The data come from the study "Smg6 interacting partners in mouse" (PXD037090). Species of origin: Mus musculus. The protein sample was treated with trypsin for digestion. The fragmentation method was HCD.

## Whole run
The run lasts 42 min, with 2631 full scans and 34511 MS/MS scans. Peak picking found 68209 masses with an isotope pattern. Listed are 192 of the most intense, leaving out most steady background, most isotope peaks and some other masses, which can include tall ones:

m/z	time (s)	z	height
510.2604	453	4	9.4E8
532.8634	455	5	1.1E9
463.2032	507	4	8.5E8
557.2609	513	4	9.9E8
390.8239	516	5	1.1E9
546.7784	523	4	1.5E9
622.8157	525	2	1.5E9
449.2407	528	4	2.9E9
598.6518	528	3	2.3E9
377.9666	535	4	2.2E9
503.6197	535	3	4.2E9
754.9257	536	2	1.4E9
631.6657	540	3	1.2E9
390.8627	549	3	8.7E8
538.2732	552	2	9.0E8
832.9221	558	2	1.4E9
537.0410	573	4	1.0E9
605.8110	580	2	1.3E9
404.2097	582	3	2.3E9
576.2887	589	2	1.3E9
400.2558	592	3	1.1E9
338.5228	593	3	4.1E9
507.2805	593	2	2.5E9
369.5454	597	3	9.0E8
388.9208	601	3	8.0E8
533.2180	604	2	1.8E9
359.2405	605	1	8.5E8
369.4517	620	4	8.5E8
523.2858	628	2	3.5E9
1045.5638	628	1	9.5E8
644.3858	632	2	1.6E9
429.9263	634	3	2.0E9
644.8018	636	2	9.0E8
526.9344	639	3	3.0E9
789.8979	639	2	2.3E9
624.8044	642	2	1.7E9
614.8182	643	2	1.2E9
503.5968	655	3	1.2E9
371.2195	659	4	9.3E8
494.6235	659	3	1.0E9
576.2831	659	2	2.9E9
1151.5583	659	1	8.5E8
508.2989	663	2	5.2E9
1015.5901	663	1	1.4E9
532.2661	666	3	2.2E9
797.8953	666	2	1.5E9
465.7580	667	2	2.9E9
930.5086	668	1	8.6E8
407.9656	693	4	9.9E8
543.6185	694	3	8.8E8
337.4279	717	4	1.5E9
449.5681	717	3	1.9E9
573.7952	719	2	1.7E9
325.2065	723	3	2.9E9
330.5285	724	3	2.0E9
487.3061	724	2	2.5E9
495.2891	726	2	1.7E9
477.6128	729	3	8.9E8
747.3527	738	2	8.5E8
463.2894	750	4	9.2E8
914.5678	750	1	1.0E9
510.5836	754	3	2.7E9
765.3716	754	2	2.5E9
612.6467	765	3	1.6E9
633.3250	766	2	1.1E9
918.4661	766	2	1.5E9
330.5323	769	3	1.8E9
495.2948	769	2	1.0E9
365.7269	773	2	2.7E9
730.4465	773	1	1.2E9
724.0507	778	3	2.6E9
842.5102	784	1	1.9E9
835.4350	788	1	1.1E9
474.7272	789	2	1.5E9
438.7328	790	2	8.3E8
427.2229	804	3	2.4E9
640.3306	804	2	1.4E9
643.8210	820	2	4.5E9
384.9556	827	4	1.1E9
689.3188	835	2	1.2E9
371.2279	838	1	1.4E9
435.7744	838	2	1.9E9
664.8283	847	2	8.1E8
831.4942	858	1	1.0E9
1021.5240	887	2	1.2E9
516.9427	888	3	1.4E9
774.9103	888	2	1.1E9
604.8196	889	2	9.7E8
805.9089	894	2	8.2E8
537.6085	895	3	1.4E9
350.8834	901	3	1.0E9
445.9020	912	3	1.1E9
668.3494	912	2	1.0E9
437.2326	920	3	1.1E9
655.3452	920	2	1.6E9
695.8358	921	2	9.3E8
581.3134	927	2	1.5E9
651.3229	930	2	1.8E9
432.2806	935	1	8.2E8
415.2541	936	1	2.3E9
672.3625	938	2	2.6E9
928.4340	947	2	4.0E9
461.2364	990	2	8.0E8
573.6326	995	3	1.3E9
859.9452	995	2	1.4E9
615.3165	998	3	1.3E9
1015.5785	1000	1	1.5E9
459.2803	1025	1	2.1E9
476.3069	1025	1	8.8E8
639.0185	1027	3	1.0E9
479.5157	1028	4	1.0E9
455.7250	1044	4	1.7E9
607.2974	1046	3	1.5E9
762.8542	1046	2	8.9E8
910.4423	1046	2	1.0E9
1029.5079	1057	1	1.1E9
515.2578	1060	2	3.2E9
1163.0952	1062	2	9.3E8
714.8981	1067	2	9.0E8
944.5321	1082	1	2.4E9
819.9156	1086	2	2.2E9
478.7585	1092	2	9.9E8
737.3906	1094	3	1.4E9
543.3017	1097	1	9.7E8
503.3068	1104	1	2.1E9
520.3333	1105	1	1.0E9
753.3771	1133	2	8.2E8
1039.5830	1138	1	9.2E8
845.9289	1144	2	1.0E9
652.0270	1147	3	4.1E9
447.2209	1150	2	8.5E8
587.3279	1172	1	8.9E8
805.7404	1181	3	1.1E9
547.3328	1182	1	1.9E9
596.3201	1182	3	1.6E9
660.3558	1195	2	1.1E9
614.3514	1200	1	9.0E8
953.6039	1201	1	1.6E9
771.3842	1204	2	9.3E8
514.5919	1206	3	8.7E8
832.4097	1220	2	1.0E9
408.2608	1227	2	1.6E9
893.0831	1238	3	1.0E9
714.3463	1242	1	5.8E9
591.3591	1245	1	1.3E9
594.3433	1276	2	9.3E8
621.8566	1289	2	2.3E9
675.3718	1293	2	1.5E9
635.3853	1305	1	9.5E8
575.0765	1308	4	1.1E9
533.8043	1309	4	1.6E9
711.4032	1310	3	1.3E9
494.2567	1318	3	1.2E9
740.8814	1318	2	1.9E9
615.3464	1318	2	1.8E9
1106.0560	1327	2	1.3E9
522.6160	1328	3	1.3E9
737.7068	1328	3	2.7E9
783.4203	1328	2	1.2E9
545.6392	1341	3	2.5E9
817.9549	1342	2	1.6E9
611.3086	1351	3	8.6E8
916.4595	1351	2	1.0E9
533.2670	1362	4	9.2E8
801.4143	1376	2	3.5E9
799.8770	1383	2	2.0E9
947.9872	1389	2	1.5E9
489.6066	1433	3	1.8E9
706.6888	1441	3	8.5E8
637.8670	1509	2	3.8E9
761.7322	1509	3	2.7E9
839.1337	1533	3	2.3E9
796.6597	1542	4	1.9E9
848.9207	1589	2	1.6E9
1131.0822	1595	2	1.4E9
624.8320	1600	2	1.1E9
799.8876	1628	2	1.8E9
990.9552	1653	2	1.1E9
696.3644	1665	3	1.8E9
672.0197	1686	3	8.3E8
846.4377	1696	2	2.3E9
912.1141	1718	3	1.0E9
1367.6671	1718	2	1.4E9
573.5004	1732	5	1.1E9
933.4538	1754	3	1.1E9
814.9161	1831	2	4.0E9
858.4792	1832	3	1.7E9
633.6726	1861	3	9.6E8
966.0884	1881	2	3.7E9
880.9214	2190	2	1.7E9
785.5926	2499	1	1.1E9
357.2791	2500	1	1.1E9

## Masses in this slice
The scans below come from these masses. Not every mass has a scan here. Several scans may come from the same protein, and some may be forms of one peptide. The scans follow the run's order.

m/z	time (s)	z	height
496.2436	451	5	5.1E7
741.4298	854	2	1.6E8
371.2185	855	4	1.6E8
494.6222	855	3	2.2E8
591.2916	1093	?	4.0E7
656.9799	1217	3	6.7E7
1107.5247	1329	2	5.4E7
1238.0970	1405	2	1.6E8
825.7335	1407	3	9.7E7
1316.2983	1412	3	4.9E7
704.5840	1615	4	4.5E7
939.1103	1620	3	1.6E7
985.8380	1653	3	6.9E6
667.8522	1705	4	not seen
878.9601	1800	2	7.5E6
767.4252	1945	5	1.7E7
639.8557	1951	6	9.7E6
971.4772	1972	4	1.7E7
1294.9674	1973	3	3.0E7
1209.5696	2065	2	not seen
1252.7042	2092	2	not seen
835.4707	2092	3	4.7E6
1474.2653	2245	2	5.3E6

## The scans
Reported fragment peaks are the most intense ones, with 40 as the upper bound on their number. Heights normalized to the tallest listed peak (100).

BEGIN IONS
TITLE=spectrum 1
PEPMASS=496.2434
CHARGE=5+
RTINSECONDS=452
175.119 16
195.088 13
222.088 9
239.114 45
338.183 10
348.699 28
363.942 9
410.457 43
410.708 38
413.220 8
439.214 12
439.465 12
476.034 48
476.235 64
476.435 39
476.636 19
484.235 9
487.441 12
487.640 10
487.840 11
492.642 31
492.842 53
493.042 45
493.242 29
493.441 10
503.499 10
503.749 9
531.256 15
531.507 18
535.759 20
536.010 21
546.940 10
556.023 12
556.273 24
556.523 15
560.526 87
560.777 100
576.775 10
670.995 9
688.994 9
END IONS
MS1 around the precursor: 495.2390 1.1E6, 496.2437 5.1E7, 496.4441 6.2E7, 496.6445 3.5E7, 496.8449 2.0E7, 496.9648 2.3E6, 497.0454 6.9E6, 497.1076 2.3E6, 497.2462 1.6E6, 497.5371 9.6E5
Candidate: no confident match

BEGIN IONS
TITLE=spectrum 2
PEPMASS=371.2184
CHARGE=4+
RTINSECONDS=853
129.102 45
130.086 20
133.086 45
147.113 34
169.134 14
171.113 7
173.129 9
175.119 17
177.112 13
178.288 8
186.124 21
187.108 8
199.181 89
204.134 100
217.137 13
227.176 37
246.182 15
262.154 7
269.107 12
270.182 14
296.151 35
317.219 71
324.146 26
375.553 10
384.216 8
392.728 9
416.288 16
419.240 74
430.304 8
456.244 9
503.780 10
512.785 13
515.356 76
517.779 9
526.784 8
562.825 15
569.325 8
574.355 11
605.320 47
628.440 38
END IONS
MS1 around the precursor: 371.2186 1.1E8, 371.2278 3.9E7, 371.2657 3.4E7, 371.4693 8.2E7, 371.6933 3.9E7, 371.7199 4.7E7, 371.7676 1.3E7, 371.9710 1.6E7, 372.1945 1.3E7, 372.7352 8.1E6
Candidate: LLMHGKEVGSIIGK (0.99)
From: Poly(rC)-binding protein 1 (Pcbp1, P60335) (or a close relative)
Assigned peaks:
129.102: y1-H2O
130.086: y1-NH3
147.113: y1
171.113: int IG
186.124: y2-H2O
187.108: y2-NH3
199.181: a2
204.134: y2
227.176: b2
269.107: int MH
317.219: y3
375.553: y11+++
392.728: y8-H2O++
430.304: y4
517.779: b10-H2O++
526.784: b10++
562.825: y11++
574.355: y6

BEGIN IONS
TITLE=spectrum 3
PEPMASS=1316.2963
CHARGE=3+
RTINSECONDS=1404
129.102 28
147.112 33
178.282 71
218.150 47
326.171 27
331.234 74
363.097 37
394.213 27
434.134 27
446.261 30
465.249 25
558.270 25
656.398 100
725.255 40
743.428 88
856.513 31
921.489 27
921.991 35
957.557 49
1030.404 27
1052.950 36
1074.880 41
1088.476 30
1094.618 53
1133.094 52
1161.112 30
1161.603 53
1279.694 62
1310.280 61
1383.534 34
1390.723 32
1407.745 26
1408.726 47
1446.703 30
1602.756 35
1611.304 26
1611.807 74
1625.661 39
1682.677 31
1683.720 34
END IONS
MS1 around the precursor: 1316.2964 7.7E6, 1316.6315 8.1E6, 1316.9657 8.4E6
Candidate: C[Carbamidomethyl]SDAAGYPHATHDLEGPPLDAYSIQGQHTISPLDLAK via the M+1 peak (0.90)
From: Poly(rC)-binding protein 1 (Pcbp1, P60335)
Assigned peaks:
129.102: y1-H2O
147.112: y1
218.150: y2
326.171: int PLD
331.234: y3
363.097: b3
434.134: b4
446.261: y4
656.398: y6
725.255: b7
743.428: y7
856.513: y8
921.489: y17++
921.991: y17++ iso1
957.557: y9
1030.404: b10
1052.950: b20++
1088.476: b21++
1094.618: y10
1161.112: y22++
1279.694: y12
1310.280: precursor-NH3+++
1383.534: b13
1390.723: y13-NH3
1407.745: y13
1611.304: y30++
1611.807: y30++ iso1
1625.661: b15
1682.677: b16

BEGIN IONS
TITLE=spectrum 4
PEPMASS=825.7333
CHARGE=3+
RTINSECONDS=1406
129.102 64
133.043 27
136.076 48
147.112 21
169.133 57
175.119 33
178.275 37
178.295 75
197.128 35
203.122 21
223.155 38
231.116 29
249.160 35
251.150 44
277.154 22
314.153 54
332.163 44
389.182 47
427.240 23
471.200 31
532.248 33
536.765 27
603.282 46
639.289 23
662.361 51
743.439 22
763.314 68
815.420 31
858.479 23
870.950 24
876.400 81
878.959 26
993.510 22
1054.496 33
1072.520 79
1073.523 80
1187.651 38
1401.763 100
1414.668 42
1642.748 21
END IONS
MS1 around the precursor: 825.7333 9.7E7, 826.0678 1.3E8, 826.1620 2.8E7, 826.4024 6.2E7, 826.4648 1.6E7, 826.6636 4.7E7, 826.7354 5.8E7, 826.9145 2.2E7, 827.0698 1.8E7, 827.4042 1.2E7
Candidate: VMTIPYQPMPASSPVIC[Carbamidomethyl]AGGQDR (0.90)
From: Poly(rC)-binding protein 1 (Pcbp1, P60335)
Assigned peaks:
133.043: C(cam) immonium
136.076: Y immonium
169.133: int PV-CO
175.119: y1
197.128: int PV
203.122: a2
231.116: b2
314.153: b3-H2O
332.163: b3
389.182: int PYQ
427.240: b4-H2O
532.248: y5
536.765: y10++
603.282: y6
763.314: y7
815.420: b7-H2O
876.400: y8
1054.496: y10-H2O
1072.520: y10
1073.523: y10 iso1
1414.668: y14
1642.748: y16

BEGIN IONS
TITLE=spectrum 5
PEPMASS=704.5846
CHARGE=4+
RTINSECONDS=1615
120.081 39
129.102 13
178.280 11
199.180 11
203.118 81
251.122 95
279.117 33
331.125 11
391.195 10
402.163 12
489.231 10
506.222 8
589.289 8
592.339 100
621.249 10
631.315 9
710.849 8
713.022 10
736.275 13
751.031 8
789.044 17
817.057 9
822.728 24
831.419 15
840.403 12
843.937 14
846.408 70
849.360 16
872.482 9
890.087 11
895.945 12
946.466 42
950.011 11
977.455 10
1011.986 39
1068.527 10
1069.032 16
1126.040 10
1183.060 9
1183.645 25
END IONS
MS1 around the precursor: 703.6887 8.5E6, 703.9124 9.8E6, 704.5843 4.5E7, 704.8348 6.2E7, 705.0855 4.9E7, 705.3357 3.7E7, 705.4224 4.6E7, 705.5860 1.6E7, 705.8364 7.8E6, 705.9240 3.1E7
Candidate: FMATNDLMTELQKDSIKLDDDSER (0.99)
From: Cullin-associated NEDD8-dissociated protein 1 (Cand1, Q6ZQ38)
Assigned peaks:
120.081: F immonium
251.122: a2
279.117: b2
331.125: int TND
391.195: y3
402.163: int ATND
489.231: y8++
506.222: y4
589.289: y10++
621.249: y5
631.315: y16+++
710.849: y12++
736.275: y6
751.031: y19+++
789.044: y20+++
822.728: y21+++
831.419: y14++
846.408: y22+++
849.360: y7
890.087: y23+++
895.945: y15++
946.466: y16++
977.455: y8
1011.986: y17++
1068.527: y18++
1069.032: y18++ iso1
1126.040: y19++
1183.060: y20++

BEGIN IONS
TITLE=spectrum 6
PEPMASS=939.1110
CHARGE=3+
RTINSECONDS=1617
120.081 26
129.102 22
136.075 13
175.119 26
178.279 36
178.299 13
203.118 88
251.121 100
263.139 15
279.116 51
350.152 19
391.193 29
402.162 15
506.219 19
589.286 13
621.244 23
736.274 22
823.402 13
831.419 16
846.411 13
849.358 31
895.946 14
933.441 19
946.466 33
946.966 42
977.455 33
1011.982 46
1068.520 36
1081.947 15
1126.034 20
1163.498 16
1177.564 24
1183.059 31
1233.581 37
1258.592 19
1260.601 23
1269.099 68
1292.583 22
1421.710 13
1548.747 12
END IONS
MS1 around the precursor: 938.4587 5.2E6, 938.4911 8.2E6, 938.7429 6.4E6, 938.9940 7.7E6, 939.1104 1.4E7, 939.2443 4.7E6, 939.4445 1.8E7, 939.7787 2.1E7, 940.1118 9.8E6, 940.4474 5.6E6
The same neutral mass as scan 5, in a different charge state and at about the same time. The peaks in common include scan 5's y10++, y14++, y15++, y16++, y17++, y18++, y19++ and y20++.
Candidate: FMATNDLMTELQKDSIKLDDDSER (0.99)
From: Cullin-associated NEDD8-dissociated protein 1 (Cand1, Q6ZQ38)
Assigned peaks:
120.081: F immonium
175.119: y1
251.121: a2
279.116: b2
350.152: b3
391.193: y3
402.162: int ATND
506.219: y4
589.286: y10++
621.244: y5
736.274: y6
831.419: y14++
849.358: y7
895.946: y15++
933.441: precursor-NH3+++
946.466: y16++
946.966: y16++ iso1
977.455: y8
1011.982: y17++
1068.520: y18++
1126.034: y19++
1177.564: y10
1183.059: y20++
1233.581: y21++
1260.601: y22-NH3++
1269.099: y22++
1292.583: y11
1548.747: y13

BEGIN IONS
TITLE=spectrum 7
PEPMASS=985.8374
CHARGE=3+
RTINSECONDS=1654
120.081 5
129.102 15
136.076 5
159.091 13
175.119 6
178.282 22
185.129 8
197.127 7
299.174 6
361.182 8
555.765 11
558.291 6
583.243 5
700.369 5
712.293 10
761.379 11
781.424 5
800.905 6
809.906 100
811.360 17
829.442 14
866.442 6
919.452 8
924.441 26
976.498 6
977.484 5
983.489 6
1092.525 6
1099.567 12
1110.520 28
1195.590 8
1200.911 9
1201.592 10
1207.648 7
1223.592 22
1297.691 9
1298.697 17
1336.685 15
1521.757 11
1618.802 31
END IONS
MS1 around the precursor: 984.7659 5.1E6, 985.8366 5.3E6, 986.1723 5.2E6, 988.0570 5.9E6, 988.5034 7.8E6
Candidate: SQTHEEVLWLIPPQTYLSVEKDEGR via the M+1 peak (0.99)
From: Cullin-9 (Cul9, Q80TT8)
Assigned peaks:
136.076: Y immonium
159.091: W immonium
175.119: y1
361.182: y3
555.765: b9++
583.243: b5
700.369: int PPQTYL
712.293: b6
761.379: y13++
800.905: y14-H2O++
809.906: y14++
811.360: b7
866.442: y15++
919.452: y8
924.441: b8
1092.525: b9-H2O
1110.520: b9
1195.590: y10
1223.592: b10
1336.685: b11
1521.757: y13
1618.802: y14

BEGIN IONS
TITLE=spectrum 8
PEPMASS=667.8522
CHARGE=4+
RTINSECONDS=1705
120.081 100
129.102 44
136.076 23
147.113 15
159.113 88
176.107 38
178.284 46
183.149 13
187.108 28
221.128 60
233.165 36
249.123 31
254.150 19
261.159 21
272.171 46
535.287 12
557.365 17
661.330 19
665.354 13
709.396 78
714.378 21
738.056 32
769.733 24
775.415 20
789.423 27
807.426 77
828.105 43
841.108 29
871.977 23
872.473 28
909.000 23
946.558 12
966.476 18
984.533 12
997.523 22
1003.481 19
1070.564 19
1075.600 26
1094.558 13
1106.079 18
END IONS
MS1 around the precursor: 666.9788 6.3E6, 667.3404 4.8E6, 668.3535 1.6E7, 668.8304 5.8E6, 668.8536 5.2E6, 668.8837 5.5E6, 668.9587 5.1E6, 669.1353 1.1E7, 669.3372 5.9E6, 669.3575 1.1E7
Candidate: FTISDHPQPIDPLLKNC[Carbamidomethyl]IGDFLK (0.90)
From: Cullin-associated NEDD8-dissociated protein 1 (Cand1, Q6ZQ38)
Assigned peaks:
120.081: F immonium
129.102: y1-H2O
147.113: y1
221.128: a2
233.165: int FL-CO
249.123: b2
261.159: int FL
709.396: y12++
769.733: y20+++
807.426: y21+++
841.108: y22+++
871.977: y15++
872.473: y15++ iso1
966.476: y8
984.533: y17++
1094.558: y9

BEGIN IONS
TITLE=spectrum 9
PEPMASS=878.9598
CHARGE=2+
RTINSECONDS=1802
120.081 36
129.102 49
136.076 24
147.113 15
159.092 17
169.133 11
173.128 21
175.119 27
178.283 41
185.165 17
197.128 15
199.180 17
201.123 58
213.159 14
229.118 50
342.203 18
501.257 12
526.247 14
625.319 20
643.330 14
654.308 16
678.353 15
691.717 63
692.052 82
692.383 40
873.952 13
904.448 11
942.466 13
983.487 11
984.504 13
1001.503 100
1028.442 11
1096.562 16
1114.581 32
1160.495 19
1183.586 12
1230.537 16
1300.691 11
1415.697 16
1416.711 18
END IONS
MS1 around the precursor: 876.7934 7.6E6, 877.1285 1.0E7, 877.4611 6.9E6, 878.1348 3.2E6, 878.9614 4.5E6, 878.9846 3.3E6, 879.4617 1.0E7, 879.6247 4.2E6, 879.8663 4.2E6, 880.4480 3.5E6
Candidate: DLLDSVLPHLYNETK (0.99)
From: Cullin-associated NEDD8-dissociated protein 1 (Cand1, Q6ZQ38)
Assigned peaks:
129.102: y1-H2O
136.076: Y immonium
147.113: y1
185.165: int VL-CO
201.123: a2
213.159: int VL
229.118: b2
342.203: b3
501.257: y8++
526.247: b5-H2O
625.319: b6-H2O
643.330: b6
654.308: y5
904.448: y7
983.487: y8-H2O
1001.503: y8
1096.562: y9-H2O
1114.581: y9
1300.691: y11
1415.697: y12
1416.711: y12 iso1

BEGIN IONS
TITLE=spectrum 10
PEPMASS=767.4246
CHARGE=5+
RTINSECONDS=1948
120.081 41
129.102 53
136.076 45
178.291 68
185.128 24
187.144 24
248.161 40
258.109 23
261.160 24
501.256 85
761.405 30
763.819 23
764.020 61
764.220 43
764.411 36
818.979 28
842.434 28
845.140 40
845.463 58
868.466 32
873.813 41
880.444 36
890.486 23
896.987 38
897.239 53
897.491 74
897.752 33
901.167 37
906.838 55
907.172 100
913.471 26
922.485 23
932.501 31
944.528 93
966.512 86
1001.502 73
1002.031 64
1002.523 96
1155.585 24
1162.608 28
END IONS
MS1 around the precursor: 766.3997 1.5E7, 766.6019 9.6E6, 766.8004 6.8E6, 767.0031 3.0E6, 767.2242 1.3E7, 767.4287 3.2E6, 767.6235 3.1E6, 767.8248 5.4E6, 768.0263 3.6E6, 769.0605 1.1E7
Candidate: not identified

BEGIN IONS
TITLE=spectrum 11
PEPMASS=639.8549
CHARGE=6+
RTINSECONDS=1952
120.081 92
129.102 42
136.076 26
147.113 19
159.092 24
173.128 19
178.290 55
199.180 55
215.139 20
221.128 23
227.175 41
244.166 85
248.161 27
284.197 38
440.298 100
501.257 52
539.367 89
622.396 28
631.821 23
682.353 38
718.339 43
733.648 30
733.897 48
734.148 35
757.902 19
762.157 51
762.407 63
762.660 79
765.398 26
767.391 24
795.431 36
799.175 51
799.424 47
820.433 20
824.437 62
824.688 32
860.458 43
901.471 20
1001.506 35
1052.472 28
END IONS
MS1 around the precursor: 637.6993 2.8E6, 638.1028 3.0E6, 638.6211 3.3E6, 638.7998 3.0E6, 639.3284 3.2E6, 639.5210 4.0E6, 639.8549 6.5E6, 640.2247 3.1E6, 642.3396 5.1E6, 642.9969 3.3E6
Candidate: RVALVTFNSAAHNKPSLIRDLLDSVLPHLYNETK via the M+2 peak (0.55)
From: Cullin-associated NEDD8-dissociated protein 1 (Cand1, Q6ZQ38), if the peptide is right
Assigned peaks:
120.081: b2-NH3++
129.102: y1-H2O
136.076: Y immonium
147.113: y1
248.161: y2
284.197: int VAL
440.298: b4
501.257: y8++
539.367: b5
767.391: y6
795.431: b15-NH3++
1001.506: y8

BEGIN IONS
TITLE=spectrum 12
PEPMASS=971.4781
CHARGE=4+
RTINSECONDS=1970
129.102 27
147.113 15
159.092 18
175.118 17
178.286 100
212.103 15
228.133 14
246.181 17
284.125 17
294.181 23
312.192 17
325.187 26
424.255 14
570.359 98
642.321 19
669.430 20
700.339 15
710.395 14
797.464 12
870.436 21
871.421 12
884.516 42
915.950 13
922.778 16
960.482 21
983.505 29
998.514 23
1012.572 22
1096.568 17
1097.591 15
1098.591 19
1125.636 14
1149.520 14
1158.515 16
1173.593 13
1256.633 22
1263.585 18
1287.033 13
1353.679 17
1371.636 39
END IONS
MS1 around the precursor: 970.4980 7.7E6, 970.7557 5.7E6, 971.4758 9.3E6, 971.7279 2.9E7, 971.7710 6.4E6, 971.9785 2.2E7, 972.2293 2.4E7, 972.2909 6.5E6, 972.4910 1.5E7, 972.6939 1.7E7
Candidate: QTRPVQSWLC[Carbamidomethyl]DPDAMEQGDTPLTMLQSQVPNIVK (0.90)
From: Cullin-associated NEDD8-dissociated protein 1 (Cand1, Q6ZQ38)
Assigned peaks:
129.102: y1-H2O
147.113: y1
159.092: W immonium
212.103: b2-H2O
228.133: int VQ
246.181: y2
284.125: int PDA
294.181: int TPL-H2O
312.192: int TPL
325.187: int PVQ
424.255: int VPNI
570.359: y5
669.430: y6
710.395: b6
884.516: y8
983.505: b8
1012.572: y9
1096.568: b9
1149.520: b20-H2O++
1158.515: b20++
1256.633: b10
1263.585: b22++
1371.636: b11

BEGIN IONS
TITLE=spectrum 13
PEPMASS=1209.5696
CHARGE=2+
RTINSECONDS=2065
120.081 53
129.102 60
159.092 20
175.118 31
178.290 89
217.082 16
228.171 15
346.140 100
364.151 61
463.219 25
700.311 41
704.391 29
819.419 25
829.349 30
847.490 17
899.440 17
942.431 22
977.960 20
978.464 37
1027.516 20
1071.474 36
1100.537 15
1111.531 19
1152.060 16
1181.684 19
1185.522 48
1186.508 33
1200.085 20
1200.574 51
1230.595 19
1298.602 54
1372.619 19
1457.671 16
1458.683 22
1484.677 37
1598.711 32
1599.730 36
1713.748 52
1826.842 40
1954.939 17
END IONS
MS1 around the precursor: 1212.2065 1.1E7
Candidate: DTFVKLDNWLNELETYC[Carbamidomethyl]TR via the M+1 peak (0.90)
From: Ras-related protein Rab-18 (Rab18, P35293)
Assigned peaks:
120.081: F immonium
159.092: W immonium
175.118: y1
217.082: b2
228.171: int VK
346.140: b3-H2O
364.151: b3
463.219: b4
700.311: y5
704.391: b6
819.419: b7
829.349: y6
942.431: y7
977.960: y15++
978.464: y15++ iso1
1027.516: y16++
1071.474: y8
1185.522: y9
1200.085: precursor-H2O++
1200.574: precursor-NH3++
1298.602: y10
1458.683: b12-NH3
1484.677: y11
1598.711: y12
1713.748: y13
1826.842: y14
1954.939: y15

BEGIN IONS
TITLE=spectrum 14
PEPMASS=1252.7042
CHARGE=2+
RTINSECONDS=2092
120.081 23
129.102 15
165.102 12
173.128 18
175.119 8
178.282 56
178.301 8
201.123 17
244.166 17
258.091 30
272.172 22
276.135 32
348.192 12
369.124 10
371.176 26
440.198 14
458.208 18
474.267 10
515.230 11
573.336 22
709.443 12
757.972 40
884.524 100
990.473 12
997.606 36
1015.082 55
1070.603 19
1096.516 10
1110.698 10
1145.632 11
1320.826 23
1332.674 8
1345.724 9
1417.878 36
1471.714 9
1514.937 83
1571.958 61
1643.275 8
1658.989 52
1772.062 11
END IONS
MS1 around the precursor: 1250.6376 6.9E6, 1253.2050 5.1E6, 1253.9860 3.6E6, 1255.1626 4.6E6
Candidate: SIFQPC[Carbamidomethyl]LSGPPPLLLPTIVTTPR (0.99)
From: Cullin-9 (Cul9, Q80TT8)
Assigned peaks:
120.081: F immonium
173.128: a2
175.119: y1
201.123: b2
258.091: int PC[Carbamidomethyl]
272.172: y2
276.135: int FQ
348.192: b3
371.176: int PC[Carbamidomethyl]L
458.208: int PC[Carbamidomethyl]LS
474.267: y4
515.230: int PC[Carbamidomethyl]LSG
573.336: y5
709.443: y13++
757.972: y14++
884.524: y8
990.473: b9
997.606: y9
1015.082: y19++
1070.603: y20-NH3++
1110.698: y10
1320.826: y12
1417.878: y13
1514.937: y14
1571.958: y15
1658.989: y16
1772.062: y17

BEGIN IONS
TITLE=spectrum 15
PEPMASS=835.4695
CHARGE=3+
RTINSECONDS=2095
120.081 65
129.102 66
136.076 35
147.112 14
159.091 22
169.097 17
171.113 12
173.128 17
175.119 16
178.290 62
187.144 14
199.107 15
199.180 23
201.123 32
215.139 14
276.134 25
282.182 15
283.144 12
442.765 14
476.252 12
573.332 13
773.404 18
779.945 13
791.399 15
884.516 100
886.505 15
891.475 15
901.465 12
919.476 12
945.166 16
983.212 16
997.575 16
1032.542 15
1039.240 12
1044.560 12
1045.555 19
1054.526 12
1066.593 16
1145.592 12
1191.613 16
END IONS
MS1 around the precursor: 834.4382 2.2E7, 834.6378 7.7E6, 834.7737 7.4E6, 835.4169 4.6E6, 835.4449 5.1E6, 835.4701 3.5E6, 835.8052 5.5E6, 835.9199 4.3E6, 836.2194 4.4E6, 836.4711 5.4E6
The same neutral mass as scan 14, in a different charge state and at about the same time. Shared peaks include scan 14's b2, y1, y5 and y8.
Candidate: SIFQPC[Carbamidomethyl]LSGPPPLLLPTIVTTPR (0.60)
From: Cullin-9 (Cul9, Q80TT8), if the peptide is right
Assigned peaks:
120.081: F immonium
173.128: a2
175.119: y1
201.123: b2
442.765: y8++
476.252: b4
573.332: y5
884.516: y8

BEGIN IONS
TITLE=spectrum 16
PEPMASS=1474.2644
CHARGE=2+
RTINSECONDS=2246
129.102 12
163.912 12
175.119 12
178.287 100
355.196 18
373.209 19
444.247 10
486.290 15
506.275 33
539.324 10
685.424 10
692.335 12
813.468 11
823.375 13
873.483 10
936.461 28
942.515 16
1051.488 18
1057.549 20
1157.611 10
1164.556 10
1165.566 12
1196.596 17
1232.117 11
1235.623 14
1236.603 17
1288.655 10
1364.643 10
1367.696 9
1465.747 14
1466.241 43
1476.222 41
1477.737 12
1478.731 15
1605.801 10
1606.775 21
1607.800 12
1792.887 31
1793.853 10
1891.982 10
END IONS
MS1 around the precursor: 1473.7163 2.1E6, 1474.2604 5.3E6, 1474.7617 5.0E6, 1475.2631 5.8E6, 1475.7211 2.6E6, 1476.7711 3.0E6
Candidate: LTSAIAKQEDVSVQLEALDIMADMLSR (0.99)
From: Cullin-associated NEDD8-dissociated protein 1 (Cand1, Q6ZQ38)
Assigned peaks:
175.119: y1
355.196: b4-H2O
373.209: b4
486.290: b5
506.275: y4
539.324: b6-H2O
685.424: b7
692.335: y6
813.468: b8
823.375: y7
936.461: y8
942.515: b9
1051.488: y9
1057.549: b10
1164.556: y10
1165.566: y10 iso1
1235.623: y11
1364.643: y12
1465.747: precursor-NH3++
1466.241: precursor-NH3++ iso1
1477.737: y13
1478.731: y13 iso1
1605.801: y14

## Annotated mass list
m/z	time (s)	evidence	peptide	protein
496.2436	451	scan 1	unknown	-
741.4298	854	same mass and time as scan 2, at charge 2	LLMHGKEVGSIIGK	Pcbp1 (or a close relative)
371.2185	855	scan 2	LLMHGKEVGSIIGK	Pcbp1 (or a close relative)
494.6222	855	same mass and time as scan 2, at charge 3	LLMHGKEVGSIIGK	Pcbp1 (or a close relative)
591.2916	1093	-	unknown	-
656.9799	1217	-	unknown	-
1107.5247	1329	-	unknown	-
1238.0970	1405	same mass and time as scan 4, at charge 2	VMTIPYQPMPASSPVIC[Carbamidomethyl]AGGQDR	Pcbp1
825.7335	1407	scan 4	VMTIPYQPMPASSPVIC[Carbamidomethyl]AGGQDR	Pcbp1
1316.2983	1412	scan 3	C[Carbamidomethyl]SDAAGYPHATHDLEGPPLDAYSIQGQHTISPLDLAK via the M+1 peak	Pcbp1
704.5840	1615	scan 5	FMATNDLMTELQKDSIKLDDDSER	Cand1
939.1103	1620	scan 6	FMATNDLMTELQKDSIKLDDDSER	Cand1
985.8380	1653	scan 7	SQTHEEVLWLIPPQTYLSVEKDEGR via the M+1 peak	Cul9
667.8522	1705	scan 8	FTISDHPQPIDPLLKNC[Carbamidomethyl]IGDFLK	Cand1
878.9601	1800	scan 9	DLLDSVLPHLYNETK	Cand1
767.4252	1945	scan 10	unknown	-
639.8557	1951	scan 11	RVALVTFNSAAHNKPSLIRDLLDSVLPHLYNETK via the M+2 peak (uncertain)	Cand1, if the peptide is right
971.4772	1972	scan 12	QTRPVQSWLC[Carbamidomethyl]DPDAMEQGDTPLTMLQSQVPNIVK	Cand1
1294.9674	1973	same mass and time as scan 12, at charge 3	QTRPVQSWLC[Carbamidomethyl]DPDAMEQGDTPLTMLQSQVPNIVK	Cand1
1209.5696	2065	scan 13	DTFVKLDNWLNELETYC[Carbamidomethyl]TR via the M+1 peak	Rab18
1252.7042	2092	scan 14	SIFQPC[Carbamidomethyl]LSGPPPLLLPTIVTTPR	Cul9
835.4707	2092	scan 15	SIFQPC[Carbamidomethyl]LSGPPPLLLPTIVTTPR (uncertain)	Cul9, if the peptide is right
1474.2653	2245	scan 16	LTSAIAKQEDVSVQLEALDIMADMLSR	Cand1

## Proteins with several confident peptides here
- Scans 2, 3 and 4: 3 peptides of Poly(rC)-binding protein 1 (Pcbp1, P60335). These scans cover residues 18-31 and 178-237 of its 356 residues. 1 of the peptides could also come from a close relative.
- Scans 5, 6, 8, 9, 12 and 16: 5 peptides of Cullin-associated NEDD8-dissociated protein 1 (Cand1, Q6ZQ38). These scans cover residues 24-47, 138-164, 404-437, 991-1013 and 1043-1057 of its 1230 residues. Scan 11 may belong here too.
- Scans 7 and 14: 2 peptides of Cullin-9 (Cul9, Q80TT8). These scans cover residues 336-358 and 1842-1866 of its 2530 residues. Scan 15 may belong here too.